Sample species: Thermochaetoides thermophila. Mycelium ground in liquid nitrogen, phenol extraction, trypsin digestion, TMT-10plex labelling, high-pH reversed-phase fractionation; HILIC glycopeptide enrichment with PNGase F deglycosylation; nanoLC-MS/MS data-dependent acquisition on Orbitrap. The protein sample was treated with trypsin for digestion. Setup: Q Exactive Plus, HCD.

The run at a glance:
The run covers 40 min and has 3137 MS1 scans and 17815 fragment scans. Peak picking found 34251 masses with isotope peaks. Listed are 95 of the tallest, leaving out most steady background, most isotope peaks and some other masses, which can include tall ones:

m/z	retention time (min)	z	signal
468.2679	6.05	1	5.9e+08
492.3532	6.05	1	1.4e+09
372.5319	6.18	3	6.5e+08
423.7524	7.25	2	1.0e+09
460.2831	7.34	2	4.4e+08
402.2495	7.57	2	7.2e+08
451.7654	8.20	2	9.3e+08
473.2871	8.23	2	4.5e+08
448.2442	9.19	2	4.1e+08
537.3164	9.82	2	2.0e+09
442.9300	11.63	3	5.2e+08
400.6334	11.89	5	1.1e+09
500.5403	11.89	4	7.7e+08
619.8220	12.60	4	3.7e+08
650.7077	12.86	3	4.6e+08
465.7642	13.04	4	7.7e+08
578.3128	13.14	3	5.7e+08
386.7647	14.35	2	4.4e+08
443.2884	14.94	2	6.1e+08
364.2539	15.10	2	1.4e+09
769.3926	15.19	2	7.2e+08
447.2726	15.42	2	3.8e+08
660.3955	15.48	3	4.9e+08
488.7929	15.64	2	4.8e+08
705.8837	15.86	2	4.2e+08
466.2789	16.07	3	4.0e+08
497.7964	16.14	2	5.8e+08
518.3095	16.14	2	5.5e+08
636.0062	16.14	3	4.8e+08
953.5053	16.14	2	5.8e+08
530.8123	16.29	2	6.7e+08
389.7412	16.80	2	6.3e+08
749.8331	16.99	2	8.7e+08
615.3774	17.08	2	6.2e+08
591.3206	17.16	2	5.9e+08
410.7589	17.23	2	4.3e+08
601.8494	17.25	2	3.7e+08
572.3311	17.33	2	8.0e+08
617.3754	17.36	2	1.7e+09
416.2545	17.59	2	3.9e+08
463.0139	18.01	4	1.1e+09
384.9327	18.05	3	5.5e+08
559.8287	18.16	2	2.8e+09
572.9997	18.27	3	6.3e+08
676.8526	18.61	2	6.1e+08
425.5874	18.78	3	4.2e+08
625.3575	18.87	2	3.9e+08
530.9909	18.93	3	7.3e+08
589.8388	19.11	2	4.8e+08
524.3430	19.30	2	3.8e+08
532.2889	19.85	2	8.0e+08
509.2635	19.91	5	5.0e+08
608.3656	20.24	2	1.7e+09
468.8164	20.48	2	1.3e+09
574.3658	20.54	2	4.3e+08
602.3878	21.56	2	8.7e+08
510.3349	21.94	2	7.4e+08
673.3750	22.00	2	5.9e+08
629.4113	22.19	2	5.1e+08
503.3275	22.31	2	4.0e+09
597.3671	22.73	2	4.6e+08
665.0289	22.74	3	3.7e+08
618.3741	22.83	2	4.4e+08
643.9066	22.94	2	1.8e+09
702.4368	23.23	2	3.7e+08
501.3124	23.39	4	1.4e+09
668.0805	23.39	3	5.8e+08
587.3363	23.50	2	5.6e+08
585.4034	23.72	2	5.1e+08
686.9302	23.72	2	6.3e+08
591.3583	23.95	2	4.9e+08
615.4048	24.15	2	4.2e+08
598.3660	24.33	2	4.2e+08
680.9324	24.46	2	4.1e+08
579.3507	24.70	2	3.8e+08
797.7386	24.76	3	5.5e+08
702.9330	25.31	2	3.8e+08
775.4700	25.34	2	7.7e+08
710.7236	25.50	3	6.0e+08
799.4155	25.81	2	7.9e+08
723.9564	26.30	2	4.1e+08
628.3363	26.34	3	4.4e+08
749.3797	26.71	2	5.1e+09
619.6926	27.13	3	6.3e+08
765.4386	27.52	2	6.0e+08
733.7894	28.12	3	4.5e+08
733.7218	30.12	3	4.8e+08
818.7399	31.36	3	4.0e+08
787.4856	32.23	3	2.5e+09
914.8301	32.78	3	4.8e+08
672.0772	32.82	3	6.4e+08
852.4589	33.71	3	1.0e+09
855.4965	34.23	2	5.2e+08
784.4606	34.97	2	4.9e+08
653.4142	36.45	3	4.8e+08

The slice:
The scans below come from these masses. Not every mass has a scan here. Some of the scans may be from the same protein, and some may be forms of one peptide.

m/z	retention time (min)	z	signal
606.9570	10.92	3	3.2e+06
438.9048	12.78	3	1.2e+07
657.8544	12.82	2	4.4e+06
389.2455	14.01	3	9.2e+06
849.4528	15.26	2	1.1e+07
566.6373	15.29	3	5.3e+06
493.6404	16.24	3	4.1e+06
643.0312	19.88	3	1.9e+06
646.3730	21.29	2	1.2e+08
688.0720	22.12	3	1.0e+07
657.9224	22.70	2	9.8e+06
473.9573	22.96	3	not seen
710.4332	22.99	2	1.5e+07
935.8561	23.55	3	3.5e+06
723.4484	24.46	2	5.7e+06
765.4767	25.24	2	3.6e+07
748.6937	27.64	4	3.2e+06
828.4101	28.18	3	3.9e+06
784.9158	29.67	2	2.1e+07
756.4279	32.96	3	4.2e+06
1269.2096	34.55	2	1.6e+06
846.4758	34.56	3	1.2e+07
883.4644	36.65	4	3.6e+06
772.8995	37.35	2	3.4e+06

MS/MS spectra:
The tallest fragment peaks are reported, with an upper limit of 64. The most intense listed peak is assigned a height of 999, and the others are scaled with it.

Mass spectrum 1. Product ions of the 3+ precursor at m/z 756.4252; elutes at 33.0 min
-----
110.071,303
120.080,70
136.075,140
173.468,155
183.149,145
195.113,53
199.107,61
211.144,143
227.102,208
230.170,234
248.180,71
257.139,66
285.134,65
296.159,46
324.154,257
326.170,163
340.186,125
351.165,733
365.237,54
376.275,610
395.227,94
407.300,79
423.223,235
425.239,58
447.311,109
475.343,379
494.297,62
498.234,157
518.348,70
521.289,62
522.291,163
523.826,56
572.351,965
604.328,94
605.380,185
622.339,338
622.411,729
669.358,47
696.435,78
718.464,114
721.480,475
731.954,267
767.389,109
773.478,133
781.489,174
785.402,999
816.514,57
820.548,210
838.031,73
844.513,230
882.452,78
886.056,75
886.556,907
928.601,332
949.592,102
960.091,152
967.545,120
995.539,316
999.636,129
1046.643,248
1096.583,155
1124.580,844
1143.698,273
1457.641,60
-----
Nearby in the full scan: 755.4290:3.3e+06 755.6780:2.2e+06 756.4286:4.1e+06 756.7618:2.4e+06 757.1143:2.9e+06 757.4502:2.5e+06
Marked peaks:
376.275  y1
475.343  y2
622.411  y3
721.480  y4
820.548  y5
949.592  y6
1046.643  y7
523.826  y7^2+
1143.698  y8
572.351  y8^2+
521.289  b3
622.339  b4
785.402  b5
882.452  b6
995.539  b7
1124.580  b8
605.380  y3-NH3
604.328  b4-H2O
767.389  b5-H2O
967.545  a7
1096.583  a8
183.149  internal PI-CO
195.113  internal PP
199.107  internal EP-CO
211.144  internal PI
227.102  internal EP
324.154  internal EPP
326.170  internal PEV
340.186  internal PIE
423.223  internal PPEV
425.239  internal PEVV
522.291  internal PPEVV
669.358  internal PPEVVF
120.080  F immonium
136.075  Y immonium
230.170  intact tag
Rank 1: [TMT6plex]-FGSTYPIEPPEVVFVK[TMT6plex]
Reliability: 99%

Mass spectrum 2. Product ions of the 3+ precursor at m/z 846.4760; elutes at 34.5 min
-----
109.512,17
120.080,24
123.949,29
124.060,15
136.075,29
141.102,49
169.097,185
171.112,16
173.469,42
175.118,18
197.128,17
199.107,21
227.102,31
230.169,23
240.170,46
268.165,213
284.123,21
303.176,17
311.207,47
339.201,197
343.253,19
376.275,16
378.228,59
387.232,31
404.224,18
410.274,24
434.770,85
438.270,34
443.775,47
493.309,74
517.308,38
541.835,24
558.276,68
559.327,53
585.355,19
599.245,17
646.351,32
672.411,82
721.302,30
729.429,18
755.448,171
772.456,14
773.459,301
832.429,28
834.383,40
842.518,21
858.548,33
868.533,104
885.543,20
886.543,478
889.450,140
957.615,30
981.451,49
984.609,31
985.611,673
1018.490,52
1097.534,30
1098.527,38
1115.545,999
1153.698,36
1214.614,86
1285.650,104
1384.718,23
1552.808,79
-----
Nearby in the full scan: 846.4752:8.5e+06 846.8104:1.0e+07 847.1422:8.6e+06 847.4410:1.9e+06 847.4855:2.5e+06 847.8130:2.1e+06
Marked peaks:
175.118  y1
303.176  y3
404.224  y4
517.308  y5
646.351  y6
832.429  y7
889.450  y8
1018.490  y9
1115.545  y10
558.276  y10^2+
1214.614  y11
1285.650  y12
1384.718  y13
1552.808  y15
343.253  b1
559.327  b3
672.411  b4
773.459  b5
886.543  b6
985.611  b7
1153.698  b9
1097.534  y10-H2O
1098.527  y10-NH3
755.448  b5-H2O
868.533  b6-H2O
858.548  a6
957.615  a7
141.102  internal PA-CO
169.097  internal PA
171.112  internal AV
197.128  internal VP
199.107  internal PE-CO
227.102  internal PE
268.165  internal VPA
284.123  internal PEG
339.201  internal PAVA
438.270  internal PAVAV
599.245  internal PEGWE
230.169  intact tag
Rank 1: [TMT6plex]-ISELTLVPAVAVPEGWELTGAR
Reliability: 99%

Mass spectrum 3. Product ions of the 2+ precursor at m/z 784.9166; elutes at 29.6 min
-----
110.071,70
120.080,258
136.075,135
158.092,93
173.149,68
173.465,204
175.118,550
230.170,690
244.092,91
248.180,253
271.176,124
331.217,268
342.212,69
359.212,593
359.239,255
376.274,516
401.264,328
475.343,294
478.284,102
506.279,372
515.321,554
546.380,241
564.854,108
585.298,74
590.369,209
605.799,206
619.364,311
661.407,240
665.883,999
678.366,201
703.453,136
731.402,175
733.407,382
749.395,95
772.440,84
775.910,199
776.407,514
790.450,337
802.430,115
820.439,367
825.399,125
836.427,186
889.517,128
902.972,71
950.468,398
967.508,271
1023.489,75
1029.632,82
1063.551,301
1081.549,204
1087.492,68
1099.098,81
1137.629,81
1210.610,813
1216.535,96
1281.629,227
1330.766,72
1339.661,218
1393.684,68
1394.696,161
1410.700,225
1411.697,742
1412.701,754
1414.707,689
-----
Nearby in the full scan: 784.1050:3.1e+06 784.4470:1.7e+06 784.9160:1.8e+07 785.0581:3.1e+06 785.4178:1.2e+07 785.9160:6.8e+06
Marked peaks:
175.118  y1
359.239  y3
749.395  y6
836.427  y7
950.468  y8
1063.551  y9
359.212  b1
506.279  b2
619.364  b3
733.407  b4
820.439  b5
967.508  b6
1081.549  b7
1281.629  b9
158.092  y1-NH3
271.176  y2-NH3
342.212  y3-NH3
585.298  y5-NH3
802.430  b5-H2O
331.217  a1
478.284  a2
775.910  parent-H2O^2+
776.407  parent-NH3^2+
244.092  internal NE
120.080  F immonium
230.170  intact tag
Rank 1: [TMT6plex]-EFLNSFNEALR
Reliability: 99%

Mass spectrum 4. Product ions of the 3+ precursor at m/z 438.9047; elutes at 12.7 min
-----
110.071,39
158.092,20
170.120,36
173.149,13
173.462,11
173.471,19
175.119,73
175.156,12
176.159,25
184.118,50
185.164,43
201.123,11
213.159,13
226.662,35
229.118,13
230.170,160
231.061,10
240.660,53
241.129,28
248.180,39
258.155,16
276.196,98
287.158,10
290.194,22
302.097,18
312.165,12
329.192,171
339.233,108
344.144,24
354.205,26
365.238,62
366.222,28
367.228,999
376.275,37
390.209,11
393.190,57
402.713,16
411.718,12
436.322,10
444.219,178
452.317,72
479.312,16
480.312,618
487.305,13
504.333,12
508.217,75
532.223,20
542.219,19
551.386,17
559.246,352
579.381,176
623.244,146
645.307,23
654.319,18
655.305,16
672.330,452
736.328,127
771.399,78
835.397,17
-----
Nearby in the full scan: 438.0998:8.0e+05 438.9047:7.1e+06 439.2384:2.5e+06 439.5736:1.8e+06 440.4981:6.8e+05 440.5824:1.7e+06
Marked peaks:
175.119  y1
393.190  y3
508.217  y4
623.244  y5
736.328  y6
835.397  y7
367.228  b1
184.118  b1^2+
480.312  b2
240.660  b2^2+
579.381  b3
290.194  b3^2+
158.092  y1-NH3
258.155  y2-CH4SO
329.192  y3-CH4SO
444.219  y4-CH4SO
559.246  y5-CH4SO
672.330  y6-CH4SO
771.399  y7-CH4SO
339.233  a1
452.317  a2
551.386  a3
185.164  internal IV-CO
201.123  internal LD-CO
213.159  internal IV
229.118  internal LD
231.061  internal DD
302.097  internal DDA
344.144  internal LDD
110.071  H immonium
230.170  intact tag
Rank 1: [TMT6plex]-HIVLDDAM[Oxidation]R
Reliability: 99%

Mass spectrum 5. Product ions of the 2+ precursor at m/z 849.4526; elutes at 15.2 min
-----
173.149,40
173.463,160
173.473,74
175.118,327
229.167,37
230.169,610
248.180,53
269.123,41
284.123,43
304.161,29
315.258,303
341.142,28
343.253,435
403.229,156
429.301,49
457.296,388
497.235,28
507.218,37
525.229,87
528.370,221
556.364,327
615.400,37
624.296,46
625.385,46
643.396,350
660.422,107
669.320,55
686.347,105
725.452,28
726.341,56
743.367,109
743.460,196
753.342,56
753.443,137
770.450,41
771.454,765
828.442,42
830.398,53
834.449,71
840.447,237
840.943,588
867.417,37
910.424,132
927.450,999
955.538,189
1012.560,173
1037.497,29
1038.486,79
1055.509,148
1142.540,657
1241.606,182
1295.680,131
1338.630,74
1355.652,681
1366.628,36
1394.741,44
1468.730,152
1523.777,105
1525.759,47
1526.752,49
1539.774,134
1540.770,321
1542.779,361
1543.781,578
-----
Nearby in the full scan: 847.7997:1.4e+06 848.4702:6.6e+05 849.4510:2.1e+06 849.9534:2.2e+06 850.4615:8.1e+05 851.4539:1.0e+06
Marked peaks:
175.118  y1
304.161  y2
403.229  y3
686.347  y6
743.367  y7
830.398  y8
927.450  y9
1055.509  y10
1142.540  y11
1241.606  y12
1355.652  y13
343.253  b1
457.296  b2
556.364  b3
643.396  b4
771.454  b5
955.538  b7
1012.560  b8
1295.680  b11
1394.741  b12
1523.777  b13
669.320  y6-NH3
726.341  y7-NH3
910.424  y9-NH3
1037.497  y10-H2O
1038.486  y10-NH3
1338.630  y13-NH3
625.385  b4-H2O
753.443  b5-H2O
315.258  a1
429.301  a2
528.370  a3
615.400  a4
743.460  a5
840.447  parent-H2O^2+
840.943  parent-NH3^2+
284.123  internal PGE
341.142  internal GPGE
525.229  internal PSGPGE
230.169  intact tag
Rank 1: [TMT6plex]-INVSQPSGPGEVER
Reliability: 99%

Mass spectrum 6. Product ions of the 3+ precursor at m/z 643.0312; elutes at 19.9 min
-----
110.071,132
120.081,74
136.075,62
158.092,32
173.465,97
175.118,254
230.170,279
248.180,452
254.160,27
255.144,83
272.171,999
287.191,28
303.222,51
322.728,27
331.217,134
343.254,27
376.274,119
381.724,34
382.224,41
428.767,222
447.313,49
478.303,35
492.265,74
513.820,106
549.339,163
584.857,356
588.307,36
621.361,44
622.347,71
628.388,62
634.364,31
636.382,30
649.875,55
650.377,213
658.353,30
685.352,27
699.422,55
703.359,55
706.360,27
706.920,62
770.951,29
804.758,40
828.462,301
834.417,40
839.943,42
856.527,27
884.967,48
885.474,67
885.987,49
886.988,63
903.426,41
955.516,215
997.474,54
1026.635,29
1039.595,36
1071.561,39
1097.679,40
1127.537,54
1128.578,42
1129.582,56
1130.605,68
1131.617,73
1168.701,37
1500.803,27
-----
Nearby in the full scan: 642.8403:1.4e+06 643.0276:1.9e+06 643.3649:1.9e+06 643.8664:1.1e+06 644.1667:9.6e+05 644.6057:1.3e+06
Marked peaks:
175.118  y1
272.171  y2
1071.561  y10
287.191  b1
322.728  b2^2+
856.527  b4
428.767  b4^2+
478.303  b5^2+
1026.635  b6
513.820  b6^2+
1097.679  b7
549.339  b7^2+
1168.701  b8
584.857  b8^2+
650.377  b9^2+
706.920  b10^2+
770.951  b11^2+
828.462  b12^2+
158.092  y1-NH3
254.160  y2-H2O
255.144  y2-NH3
230.170  intact tag
Rank 1: [TMT6plex]-GK[TMT6plex]PDVAAAMLQDPR
Reliability: 99%

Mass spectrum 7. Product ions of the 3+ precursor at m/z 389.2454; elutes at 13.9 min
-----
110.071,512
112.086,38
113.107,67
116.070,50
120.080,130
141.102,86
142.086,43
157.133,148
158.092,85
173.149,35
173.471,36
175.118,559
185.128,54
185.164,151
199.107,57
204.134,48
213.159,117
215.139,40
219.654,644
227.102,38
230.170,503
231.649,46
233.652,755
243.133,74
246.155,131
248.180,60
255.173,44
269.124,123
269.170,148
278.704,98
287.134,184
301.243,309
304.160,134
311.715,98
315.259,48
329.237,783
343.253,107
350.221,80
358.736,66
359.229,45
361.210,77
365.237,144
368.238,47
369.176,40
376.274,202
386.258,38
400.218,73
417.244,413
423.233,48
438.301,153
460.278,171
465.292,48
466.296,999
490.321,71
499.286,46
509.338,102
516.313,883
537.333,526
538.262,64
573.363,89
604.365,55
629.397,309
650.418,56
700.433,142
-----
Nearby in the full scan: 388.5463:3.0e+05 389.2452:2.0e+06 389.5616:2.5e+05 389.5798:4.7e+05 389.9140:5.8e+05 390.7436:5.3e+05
Marked peaks:
175.118  y1
304.160  y2
417.244  y3
516.313  y4
629.397  y5
700.433  y6
329.237  b1
466.296  b2
233.652  b2^2+
537.333  b3
269.170  b3^2+
650.418  b4
158.092  y1-NH3
287.134  y2-NH3
400.218  y3-NH3
499.286  y4-NH3
301.243  a1
438.301  a2
509.338  a3
157.133  internal AI-CO
185.128  internal AI
185.164  internal IV-CO
213.159  internal IV
215.139  internal IE-CO
243.133  internal IE
110.071  H immonium
112.086  R-NH3 immonium
230.170  intact tag
Rank 1: [TMT6plex]-VHAIVIER
Reliability: 99%

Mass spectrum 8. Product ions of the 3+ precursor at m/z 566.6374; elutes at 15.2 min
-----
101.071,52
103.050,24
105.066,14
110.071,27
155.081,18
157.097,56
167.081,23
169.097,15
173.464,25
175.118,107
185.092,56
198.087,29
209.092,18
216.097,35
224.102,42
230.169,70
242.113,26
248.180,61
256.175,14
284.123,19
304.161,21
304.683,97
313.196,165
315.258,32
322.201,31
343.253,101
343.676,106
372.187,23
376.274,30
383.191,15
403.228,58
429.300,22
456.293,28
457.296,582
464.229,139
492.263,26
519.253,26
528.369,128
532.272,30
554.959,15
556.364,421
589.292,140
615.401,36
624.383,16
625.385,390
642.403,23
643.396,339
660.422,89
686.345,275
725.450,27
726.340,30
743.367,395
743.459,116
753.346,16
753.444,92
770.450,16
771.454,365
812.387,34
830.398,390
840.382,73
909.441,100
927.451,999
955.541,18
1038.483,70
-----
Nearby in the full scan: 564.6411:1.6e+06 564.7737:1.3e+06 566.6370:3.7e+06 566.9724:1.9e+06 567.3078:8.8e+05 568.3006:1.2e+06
Same neutral mass as scan 5, in a different charge state and at about the same time. The peaks in common include that scan's b7, y1, y2, y3, y6, y7, y8 and y9.
Marked peaks:
175.118  y1
304.161  y2
403.228  y3
532.272  y4
589.292  y5
686.345  y6
343.676  y6^2+
743.367  y7
372.187  y7^2+
830.398  y8
927.451  y9
464.229  y9^2+
343.253  b1
457.296  b2
556.364  b3
643.396  b4
771.454  b5
955.541  b7
726.340  y7-NH3
812.387  y8-H2O
909.441  y9-H2O
1038.483  y10-NH3
519.253  y10-H2O^2+
625.385  b4-H2O
753.444  b5-H2O
315.258  a1
429.300  a2
528.369  a3
615.401  a4
743.459  a5
155.081  internal GP
157.097  internal PS-CO
167.081  internal PS-H2O
185.092  internal PS
198.087  internal SQ-H2O
216.097  internal SQ
224.102  internal PSG-H2O
242.113  internal PSG
284.123  internal PGE
383.191  internal PGEV
101.071  Q immonium
230.169  intact tag
Rank 1: [TMT6plex]-INVSQPSGPGEVER
Reliability: 99%

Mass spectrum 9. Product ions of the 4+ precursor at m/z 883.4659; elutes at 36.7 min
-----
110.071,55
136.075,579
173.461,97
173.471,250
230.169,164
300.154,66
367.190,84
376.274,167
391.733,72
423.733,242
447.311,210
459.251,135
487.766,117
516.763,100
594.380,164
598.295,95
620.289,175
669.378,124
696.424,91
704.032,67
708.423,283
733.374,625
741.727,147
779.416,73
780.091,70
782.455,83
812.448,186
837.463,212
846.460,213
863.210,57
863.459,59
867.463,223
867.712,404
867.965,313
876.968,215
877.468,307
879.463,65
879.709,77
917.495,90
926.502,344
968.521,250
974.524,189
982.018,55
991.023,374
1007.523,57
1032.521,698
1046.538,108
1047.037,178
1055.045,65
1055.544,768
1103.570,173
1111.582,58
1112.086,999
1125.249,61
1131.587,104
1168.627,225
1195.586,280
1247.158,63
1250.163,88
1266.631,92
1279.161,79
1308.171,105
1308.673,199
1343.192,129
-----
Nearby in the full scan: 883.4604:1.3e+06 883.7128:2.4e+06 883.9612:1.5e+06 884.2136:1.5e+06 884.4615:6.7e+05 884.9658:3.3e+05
Marked peaks:
376.274  y1
447.311  y2
594.380  y3
708.423  y4
837.463  y5
974.524  y6
487.766  y6^2+
1103.570  y7
1266.631  y8
812.448  y9^2+
876.968  y10^2+
926.502  y11^2+
991.023  y12^2+
1055.544  y13^2+
704.032  y13^3+
1112.086  y14^2+
741.727  y14^3+
1168.627  y15^2+
779.416  y15^3+
1250.163  y16^2+
1343.192  y18^2+
620.289  b4
733.374  b5
846.460  b6
917.495  b7
1032.521  b8
1195.586  b9
1308.673  b10
1279.161  b18^2+
867.965  y10-H2O^2+
982.018  y12-H2O^2+
1046.538  y13-H2O^2+
1047.037  y13-NH3^2+
669.378  b5-CH4SO
782.455  b6-CH4SO
968.521  b8-CH4SO
1131.587  b9-CH4SO
867.463  parent-CH4SO^4+
300.154  internal ADL
110.071  H immonium
136.075  Y immonium
230.169  intact tag
867.712  parent-CH4SO^4+ isotope
877.468  y10^2+ isotope
Rank 1: [TMT6plex]-M[Oxidation]GADLIADYIIEEVEK[TMT6plex]YEHENFAK[TMT6plex]
Reliability: 99%

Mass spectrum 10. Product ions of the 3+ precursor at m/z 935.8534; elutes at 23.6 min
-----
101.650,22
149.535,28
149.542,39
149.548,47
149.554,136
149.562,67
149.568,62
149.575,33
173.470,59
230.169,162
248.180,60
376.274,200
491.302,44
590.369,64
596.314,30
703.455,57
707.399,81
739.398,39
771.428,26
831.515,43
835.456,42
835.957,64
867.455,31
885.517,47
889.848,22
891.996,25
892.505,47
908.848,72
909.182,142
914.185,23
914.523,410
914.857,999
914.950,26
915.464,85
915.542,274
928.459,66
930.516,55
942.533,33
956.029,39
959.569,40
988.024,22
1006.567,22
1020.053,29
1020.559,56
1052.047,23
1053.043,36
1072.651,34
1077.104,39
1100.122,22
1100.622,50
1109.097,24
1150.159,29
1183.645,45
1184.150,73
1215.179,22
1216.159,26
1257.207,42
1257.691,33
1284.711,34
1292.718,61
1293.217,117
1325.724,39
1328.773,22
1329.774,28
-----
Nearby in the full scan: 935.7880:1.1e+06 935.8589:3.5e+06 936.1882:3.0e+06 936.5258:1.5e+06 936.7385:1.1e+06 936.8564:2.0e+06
Marked peaks:
376.274  y1
491.302  y2
590.369  y3
703.455  y4
831.515  y5
959.569  y6
1072.651  y7
1328.773  y9
1100.122  y15^2+
1215.179  y17^2+
739.398  b9^2+
867.455  b11^2+
988.024  b13^2+
1052.047  b14^2+
942.533  y6-NH3
892.505  y11-NH3^2+
914.523  parent-CH4SO^3+
230.169  intact tag
914.857  parent-CH4SO^3+ isotope
1100.622  y15^2+ isotope
1329.774  y9 isotope
Rank 1: [TMT6plex]-M[Oxidation]MVGNNLK[TMT6plex]DQQLQQIVDK[TMT6plex]
Reliability: 90%
Could also be: [TMT6plex]-MM[Oxidation]VGNNLK[TMT6plex]DQQLQQIVDK[TMT6plex] - 5%
These differ only in where the modification sits.

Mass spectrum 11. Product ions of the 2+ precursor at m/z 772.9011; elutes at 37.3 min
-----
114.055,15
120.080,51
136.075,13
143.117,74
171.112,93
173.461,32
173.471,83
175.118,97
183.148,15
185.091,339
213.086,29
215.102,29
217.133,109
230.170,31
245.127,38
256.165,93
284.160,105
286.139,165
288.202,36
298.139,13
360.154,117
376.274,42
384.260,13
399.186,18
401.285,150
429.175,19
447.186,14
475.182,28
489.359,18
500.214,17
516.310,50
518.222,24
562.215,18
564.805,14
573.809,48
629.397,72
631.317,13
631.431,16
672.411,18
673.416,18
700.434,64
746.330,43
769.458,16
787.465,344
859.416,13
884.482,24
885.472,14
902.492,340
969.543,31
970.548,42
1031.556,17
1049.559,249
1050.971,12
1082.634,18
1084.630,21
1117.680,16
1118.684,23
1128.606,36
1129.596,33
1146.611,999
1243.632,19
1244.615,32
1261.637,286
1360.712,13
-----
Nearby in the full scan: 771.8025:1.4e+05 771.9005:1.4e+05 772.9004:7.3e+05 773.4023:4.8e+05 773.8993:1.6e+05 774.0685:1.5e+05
Marked peaks:
175.118  y1
288.202  y2
401.285  y3
516.310  y4
629.397  y5
700.434  y6
787.465  y7
902.492  y8
1049.559  y9
1146.611  y10
573.809  y10^2+
1261.637  y11
631.317  y11^2+
1360.712  y12
114.055  b1
185.091  b2
284.160  b3
399.186  b4
384.260  y3-NH3
769.458  y7-H2O
884.482  y8-H2O
885.472  y8-NH3
1031.556  y9-H2O
1128.606  y10-H2O
564.805  y10-H2O^2+
1243.632  y11-H2O
1244.615  y11-NH3
256.165  a3
143.117  internal AV-CO
171.112  internal AV
213.086  internal DP
215.102  internal VD
217.133  internal PF-CO
245.127  internal PF
286.139  internal AVD
360.154  internal DPF
447.186  internal PFDS
475.182  internal DPFD
518.222  internal PFDSA
120.080  F immonium
Rank 1: [Acetyl]-AAVDPFDSALDLLR
Reliability: 99%
Likely co-fragmented peptide: [TMT6plex]-LVTEPAEIIPLFEAALK[TMT6plex], 3+, precursor 771.47. Ions: y1 376.274, y2 489.359, y4 631.431, b4 672.411, b7 969.543, y8 1117.680

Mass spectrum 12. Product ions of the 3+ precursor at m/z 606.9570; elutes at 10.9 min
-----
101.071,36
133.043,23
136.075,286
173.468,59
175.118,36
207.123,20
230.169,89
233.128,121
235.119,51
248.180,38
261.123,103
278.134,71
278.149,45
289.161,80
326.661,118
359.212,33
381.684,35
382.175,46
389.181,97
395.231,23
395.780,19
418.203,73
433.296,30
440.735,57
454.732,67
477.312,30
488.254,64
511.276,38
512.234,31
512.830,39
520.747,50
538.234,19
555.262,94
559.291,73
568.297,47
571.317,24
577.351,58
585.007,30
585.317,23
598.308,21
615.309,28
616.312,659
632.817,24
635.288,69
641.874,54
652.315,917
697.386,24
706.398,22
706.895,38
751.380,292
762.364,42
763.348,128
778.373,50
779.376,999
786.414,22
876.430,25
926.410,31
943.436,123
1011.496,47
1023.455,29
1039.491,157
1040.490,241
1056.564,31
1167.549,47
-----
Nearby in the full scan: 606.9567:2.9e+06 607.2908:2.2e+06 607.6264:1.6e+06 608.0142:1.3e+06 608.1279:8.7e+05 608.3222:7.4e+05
Marked peaks:
175.118  y1
289.161  y2
418.203  y3
555.262  y4
278.134  y4^2+
652.315  y5
326.661  y5^2+
943.436  y7
1040.490  y8
520.747  y8^2+
359.212  b1
488.254  b2
559.291  b3
616.312  b4
779.376  b5
876.430  b6
1039.491  b7
1167.549  b8
538.234  y4-NH3
635.288  y5-NH3
762.364  y6-H2O
763.348  y6-NH3
381.684  y6-H2O^2+
382.175  y6-NH3^2+
926.410  y7-NH3
1023.455  y8-NH3
512.234  y8-NH3^2+
598.308  b4-H2O
751.380  a5
1011.496  a7
207.123  internal PH-CO
233.128  internal YP-CO
235.119  internal PH
261.123  internal YP
389.181  internal PYQ
101.071  Q immonium
136.075  Y immonium
230.169  intact tag
Rank 1: [TMT6plex]-EEAGYPYQPHENR
Reliability: 99%

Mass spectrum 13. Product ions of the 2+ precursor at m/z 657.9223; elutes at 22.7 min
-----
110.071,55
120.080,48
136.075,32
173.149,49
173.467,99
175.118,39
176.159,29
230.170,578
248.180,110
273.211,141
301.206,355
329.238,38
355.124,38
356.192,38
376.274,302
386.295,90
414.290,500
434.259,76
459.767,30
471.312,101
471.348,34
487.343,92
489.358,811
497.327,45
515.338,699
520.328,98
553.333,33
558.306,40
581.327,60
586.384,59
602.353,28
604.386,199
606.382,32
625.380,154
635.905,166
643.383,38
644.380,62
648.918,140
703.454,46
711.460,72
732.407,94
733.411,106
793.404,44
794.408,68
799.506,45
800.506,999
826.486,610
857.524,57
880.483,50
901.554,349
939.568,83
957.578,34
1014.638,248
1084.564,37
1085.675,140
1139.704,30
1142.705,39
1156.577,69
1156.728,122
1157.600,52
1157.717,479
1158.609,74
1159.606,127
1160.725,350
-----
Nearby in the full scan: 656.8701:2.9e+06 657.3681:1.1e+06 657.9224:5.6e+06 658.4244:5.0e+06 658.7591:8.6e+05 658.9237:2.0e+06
Marked peaks:
376.274  y1
489.358  y2
604.386  y3
703.454  y4
800.506  y5
901.554  y6
1014.638  y7
301.206  b1
414.290  b2
515.338  b3
711.460  b5
826.486  b6
939.568  b7
471.348  y2-H2O
497.327  b3-H2O
273.211  a1
386.295  a2
487.343  a3
648.918  parent-H2O^2+
230.170  intact tag
Rank 1: [TMT6plex]-ALTPVDLK[TMT6plex]
Reliability: 99%
Likely co-fragmented peptide: [TMT6plex]-GFFPDSGK[TMT6plex], 2+, precursor 656.87. Ions: b2 434.259, y3 520.328, b3 581.327, y5 732.407, b5 793.404

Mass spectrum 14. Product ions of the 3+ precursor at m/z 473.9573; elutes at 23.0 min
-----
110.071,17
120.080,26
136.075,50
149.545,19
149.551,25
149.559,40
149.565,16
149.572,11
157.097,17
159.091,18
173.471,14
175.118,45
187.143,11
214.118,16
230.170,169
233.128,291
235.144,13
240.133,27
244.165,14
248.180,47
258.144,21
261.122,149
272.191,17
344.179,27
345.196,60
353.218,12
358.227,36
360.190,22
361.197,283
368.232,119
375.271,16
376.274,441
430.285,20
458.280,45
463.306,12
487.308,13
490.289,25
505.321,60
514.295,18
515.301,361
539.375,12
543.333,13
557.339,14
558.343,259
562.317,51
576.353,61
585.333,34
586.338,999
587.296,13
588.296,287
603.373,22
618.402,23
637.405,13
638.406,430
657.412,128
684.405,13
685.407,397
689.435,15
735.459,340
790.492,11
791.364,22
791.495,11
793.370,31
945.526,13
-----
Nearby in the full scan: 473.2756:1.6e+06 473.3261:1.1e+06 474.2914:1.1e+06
Marked peaks:
376.274  y1
638.406  y3
735.459  y4
368.232  y4^2+
345.196  b1
458.280  b2
515.301  b3
586.338  b4
685.407  b5
945.526  b7
430.285  a2
487.308  a3
558.343  a4
657.412  a5
233.128  internal PY-CO
261.122  internal PY
360.190  internal VPY
136.075  Y immonium
230.170  intact tag
Rank 1: [TMT6plex]-DLGAVPYVK[TMT6plex]
Reliability: 99%

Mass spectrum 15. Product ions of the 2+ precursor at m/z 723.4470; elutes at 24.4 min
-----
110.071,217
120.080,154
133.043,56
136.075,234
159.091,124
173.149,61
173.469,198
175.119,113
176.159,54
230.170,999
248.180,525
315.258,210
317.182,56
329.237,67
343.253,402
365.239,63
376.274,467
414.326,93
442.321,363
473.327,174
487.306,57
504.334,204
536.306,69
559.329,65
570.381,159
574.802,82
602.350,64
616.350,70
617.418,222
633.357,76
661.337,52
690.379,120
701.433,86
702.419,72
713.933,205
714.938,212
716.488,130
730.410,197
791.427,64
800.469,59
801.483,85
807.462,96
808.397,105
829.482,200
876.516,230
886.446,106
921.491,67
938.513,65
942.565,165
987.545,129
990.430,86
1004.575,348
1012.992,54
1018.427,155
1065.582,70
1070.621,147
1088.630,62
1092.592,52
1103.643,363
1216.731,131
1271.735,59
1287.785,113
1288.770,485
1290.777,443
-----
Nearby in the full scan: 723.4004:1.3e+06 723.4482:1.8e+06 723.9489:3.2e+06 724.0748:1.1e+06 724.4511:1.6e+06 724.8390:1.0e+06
Marked peaks:
376.274  y1
504.334  y2
617.418  y3
716.488  y4
876.516  y5
1004.575  y6
1103.643  y7
343.253  b1
442.321  b2
570.381  b3
730.410  b4
829.482  b5
942.565  b6
1070.621  b7
487.306  y2-NH3
987.545  y6-NH3
315.258  a1
414.326  a2
702.419  a4
801.483  a5
714.938  parent-NH3^2+
133.043  C(cam) immonium
230.170  intact tag
Rank 1: [TMT6plex]-LVQC[Carbamidomethyl]VLQK[TMT6plex]
Reliability: 99%

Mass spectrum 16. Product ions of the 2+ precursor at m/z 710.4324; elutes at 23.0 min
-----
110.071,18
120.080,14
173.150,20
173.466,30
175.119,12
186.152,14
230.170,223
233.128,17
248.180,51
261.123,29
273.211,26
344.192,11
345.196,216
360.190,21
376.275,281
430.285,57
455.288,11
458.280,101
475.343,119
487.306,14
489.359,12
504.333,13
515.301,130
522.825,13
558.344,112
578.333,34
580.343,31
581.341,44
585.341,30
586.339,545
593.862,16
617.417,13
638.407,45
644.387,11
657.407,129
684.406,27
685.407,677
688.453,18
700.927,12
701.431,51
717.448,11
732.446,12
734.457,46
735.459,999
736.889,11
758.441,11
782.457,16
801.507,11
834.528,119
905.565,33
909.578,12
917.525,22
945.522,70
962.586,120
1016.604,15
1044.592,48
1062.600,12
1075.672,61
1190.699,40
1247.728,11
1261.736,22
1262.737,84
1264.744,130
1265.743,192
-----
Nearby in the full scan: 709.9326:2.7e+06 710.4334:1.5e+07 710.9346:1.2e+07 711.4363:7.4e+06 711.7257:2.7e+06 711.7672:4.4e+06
The same neutral mass as scan 14, at another charge and at about the same time. Shared peaks include scan 14's b2, b3, b4, b5, b7, y1, y3 and y4.
Marked peaks:
376.275  y1
475.343  y2
638.407  y3
735.459  y4
834.528  y5
905.565  y6
962.586  y7
1075.672  y8
345.196  b1
458.280  b2
515.301  b3
586.339  b4
685.407  b5
782.457  b6
945.522  b7
1044.592  b8
717.448  y4-H2O
430.285  a2
487.306  a3
558.344  a4
917.525  a7
701.431  parent-H2O^2+
233.128  internal PY-CO
261.123  internal PY
360.190  internal VPY
230.170  intact tag
Rank 1: [TMT6plex]-DLGAVPYVK[TMT6plex]
Reliability: 99%

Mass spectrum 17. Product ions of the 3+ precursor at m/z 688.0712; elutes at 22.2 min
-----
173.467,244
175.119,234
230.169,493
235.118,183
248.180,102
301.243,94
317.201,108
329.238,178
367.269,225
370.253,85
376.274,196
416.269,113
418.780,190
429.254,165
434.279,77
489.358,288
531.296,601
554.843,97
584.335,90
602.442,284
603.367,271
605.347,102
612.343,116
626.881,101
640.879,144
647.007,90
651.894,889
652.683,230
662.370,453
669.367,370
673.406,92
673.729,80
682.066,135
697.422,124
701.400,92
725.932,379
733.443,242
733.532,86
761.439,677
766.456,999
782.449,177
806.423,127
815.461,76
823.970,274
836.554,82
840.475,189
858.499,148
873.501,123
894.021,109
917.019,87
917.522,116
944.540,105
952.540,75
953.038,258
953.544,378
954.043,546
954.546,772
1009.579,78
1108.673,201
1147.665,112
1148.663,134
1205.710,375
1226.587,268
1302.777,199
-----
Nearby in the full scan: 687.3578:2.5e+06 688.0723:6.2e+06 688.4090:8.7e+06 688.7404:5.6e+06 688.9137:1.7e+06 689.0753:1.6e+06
Marked peaks:
175.119  y1
612.343  y6
669.367  y7
782.449  y8
1009.579  y10
766.456  y15^2+
823.970  y16^2+
873.501  y17^2+
317.201  b1
416.269  b2
531.296  b3
701.400  b5
429.254  b6^2+
954.546  b7
584.335  b9^2+
640.879  b10^2+
697.422  b11^2+
725.932  b12^2+
858.499  b15^2+
894.021  b16^2+
944.540  b17^2+
815.461  y16-NH3^2+
840.475  b6-NH3
673.406  a5
682.066  parent-H2O^3+
230.169  intact tag
Rank 1: [TMT6plex]-SVN[Deamidated]GLRPVNLIGPPAATR
Reliability: 99%

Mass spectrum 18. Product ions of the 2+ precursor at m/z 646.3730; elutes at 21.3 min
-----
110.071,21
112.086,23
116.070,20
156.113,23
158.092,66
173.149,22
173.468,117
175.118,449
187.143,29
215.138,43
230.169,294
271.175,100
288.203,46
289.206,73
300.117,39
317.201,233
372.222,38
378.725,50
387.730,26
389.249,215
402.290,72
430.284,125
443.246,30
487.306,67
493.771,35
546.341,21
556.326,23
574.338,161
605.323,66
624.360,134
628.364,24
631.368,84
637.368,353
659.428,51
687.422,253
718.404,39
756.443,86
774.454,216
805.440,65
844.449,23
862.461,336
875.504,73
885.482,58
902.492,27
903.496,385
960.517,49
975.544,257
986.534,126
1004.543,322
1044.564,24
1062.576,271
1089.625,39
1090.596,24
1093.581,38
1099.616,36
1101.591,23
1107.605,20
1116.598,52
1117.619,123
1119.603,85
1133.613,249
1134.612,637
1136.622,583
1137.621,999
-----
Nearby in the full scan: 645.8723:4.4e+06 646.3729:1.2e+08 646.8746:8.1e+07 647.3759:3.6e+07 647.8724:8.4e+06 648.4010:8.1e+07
Marked peaks:
175.118  y1
288.203  y2
389.249  y3
605.323  y5
718.404  y6
805.440  y7
862.461  y8
975.544  y9
317.201  b1
430.284  b2
487.306  b3
574.338  b4
687.422  b5
774.454  b6
903.496  b7
1004.543  b8
1117.619  b9
158.092  y1-NH3
271.175  y2-NH3
372.222  y3-NH3
844.449  y8-H2O
556.326  b4-H2O
756.443  b6-H2O
885.482  b7-H2O
986.534  b8-H2O
1099.616  b9-H2O
289.206  a1
402.290  a2
546.341  a4
659.428  a5
875.504  a7
1089.625  a9
637.368  parent-H2O^2+
187.143  internal TL-CO
215.138  internal TL
112.086  R-NH3 immonium
230.169  intact tag
Rank 1: [TMT6plex]-SIGSLSETLR
Reliability: 99%

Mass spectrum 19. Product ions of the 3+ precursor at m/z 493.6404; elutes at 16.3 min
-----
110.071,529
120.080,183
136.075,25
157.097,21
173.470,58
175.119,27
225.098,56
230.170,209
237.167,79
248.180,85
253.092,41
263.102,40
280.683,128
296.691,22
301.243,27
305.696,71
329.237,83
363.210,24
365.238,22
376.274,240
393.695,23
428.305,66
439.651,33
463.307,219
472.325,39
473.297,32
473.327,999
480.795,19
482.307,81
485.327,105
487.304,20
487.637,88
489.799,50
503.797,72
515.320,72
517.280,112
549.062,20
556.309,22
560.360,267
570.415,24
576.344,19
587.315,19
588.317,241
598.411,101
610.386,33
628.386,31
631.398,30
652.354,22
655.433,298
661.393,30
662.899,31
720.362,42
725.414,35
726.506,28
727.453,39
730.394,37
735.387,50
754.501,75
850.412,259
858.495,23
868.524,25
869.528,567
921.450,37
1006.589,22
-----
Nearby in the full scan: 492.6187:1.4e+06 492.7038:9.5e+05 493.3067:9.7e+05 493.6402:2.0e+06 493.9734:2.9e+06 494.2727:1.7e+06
Marked peaks:
376.274  y1
473.327  y2
237.167  y2^2+
610.386  y3
305.696  y3^2+
725.414  y4
363.210  y4^2+
329.237  b1
428.305  b2
485.327  b3
598.411  b4
655.433  b5
754.501  b6
869.528  b7
1006.589  b8
503.797  b8^2+
301.243  a1
570.415  a4
726.506  a6
487.637  parent-H2O^3+
157.097  internal VG
225.098  internal DH-CO
253.092  internal DH
110.071  H immonium
230.170  intact tag
Rank 1: [TMT6plex]-VVGLGVDHPK[TMT6plex]
Reliability: 99%

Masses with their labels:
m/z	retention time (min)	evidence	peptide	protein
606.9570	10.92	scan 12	[TMT6plex]-EEAGYPYQPHENR	Trehalose synthase-like protein (G0S338)
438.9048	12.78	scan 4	[TMT6plex]-HIVLDDAM[Oxidation]R	Trehalose synthase-like protein (G0S338)
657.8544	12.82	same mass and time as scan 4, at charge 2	[TMT6plex]-HIVLDDAM[Oxidation]R	Trehalose synthase-like protein (G0S338)
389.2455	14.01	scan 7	[TMT6plex]-VHAIVIER	Uncharacterized protein (G0S371)
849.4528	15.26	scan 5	[TMT6plex]-INVSQPSGPGEVER	K Homology domain-containing protein (G0RYV2)
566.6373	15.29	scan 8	[TMT6plex]-INVSQPSGPGEVER	K Homology domain-containing protein (G0RYV2)
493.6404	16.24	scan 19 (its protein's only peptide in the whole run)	[TMT6plex]-VVGLGVDHPK[TMT6plex]	Acyltransferase MbtK/IucB-like conserved domain-containing protein (G0SAS9) (rests on one peptide)
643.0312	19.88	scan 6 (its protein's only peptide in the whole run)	[TMT6plex]-GK[TMT6plex]PDVAAAMLQDPR	ENP2 (rests on one peptide)
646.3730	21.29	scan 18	[TMT6plex]-SIGSLSETLR	F-actin-capping protein subunit beta (G0SDY5)
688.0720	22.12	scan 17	[TMT6plex]-SVN[Deamidated]GLRPVNLIGPPAATR	K Homology domain-containing protein (G0RYV2)
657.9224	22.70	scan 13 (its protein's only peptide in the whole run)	[TMT6plex]-ALTPVDLK[TMT6plex]	Uncharacterized protein (G0SEX6) (rests on one peptide)
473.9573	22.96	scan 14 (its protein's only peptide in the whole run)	[TMT6plex]-DLGAVPYVK[TMT6plex]	amidase (G0SD75) (rests on one peptide)
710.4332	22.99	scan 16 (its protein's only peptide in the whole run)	[TMT6plex]-DLGAVPYVK[TMT6plex]	amidase (G0SD75) (rests on one peptide)
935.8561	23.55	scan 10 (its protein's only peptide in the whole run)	[TMT6plex]-M[Oxidation]MVGNNLK[TMT6plex]DQQLQQIVDK[TMT6plex] (site uncertain)	Calcineurin subunit B (G0SGV6) (rests on one peptide)
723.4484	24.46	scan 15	[TMT6plex]-LVQC[Carbamidomethyl]VLQK[TMT6plex]	Small conjugating protein ligase-like protein (G0SCM5)
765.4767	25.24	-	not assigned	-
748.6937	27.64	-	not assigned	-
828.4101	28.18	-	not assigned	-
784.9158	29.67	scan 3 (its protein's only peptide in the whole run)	[TMT6plex]-EFLNSFNEALR	COP9 signalosome complex subunit 4 (G0RZP3) (rests on one peptide)
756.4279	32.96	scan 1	[TMT6plex]-FGSTYPIEPPEVVFVK[TMT6plex]	Small conjugating protein ligase-like protein (G0SCM5)
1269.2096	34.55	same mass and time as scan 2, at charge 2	[TMT6plex]-ISELTLVPAVAVPEGWELTGAR	Uncharacterized protein (G0S371)
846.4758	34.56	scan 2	[TMT6plex]-ISELTLVPAVAVPEGWELTGAR	Uncharacterized protein (G0S371)
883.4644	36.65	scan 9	[TMT6plex]-M[Oxidation]GADLIADYIIEEVEK[TMT6plex]YEHENFAK[TMT6plex]	Trehalose synthase-like protein (G0S338)
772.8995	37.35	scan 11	[Acetyl]-AAVDPFDSALDLLR	F-actin-capping protein subunit beta (G0SDY5)

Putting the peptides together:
- Scans 1 and 15: 2 peptides of Small conjugating protein ligase-like protein (CTHT_0057760, G0SCM5, Chaetomium thermophilum). These scans cover residues 60-75 and 667-674 of its 806 residues.
- Scans 2 and 7: 2 peptides of Uncharacterized protein (CTHT_0019920, G0S371, Chaetomium thermophilum). These scans cover residues 93-114 and 209-216 of its 306 residues.
- Scans 4, 9 and 12: 3 peptides of Trehalose synthase-like protein (CTHT_0019540, G0S338, Chaetomium thermophilum). These scans cover residues 389-421 and 987-999 of its 1039 residues.
- Scans 5, 8 and 17: 2 peptides of K Homology domain-containing protein (CTHT_0000680, G0RYV2, Chaetomium thermophilum). These scans cover residues 334-351 and 422-435 of its 553 residues.
- Scans 11 and 18: 2 peptides of F-actin-capping protein subunit beta (CTHT_0053450, G0SDY5, Chaetomium thermophilum). These scans cover residues 2-15 and 263-272 of its 286 residues.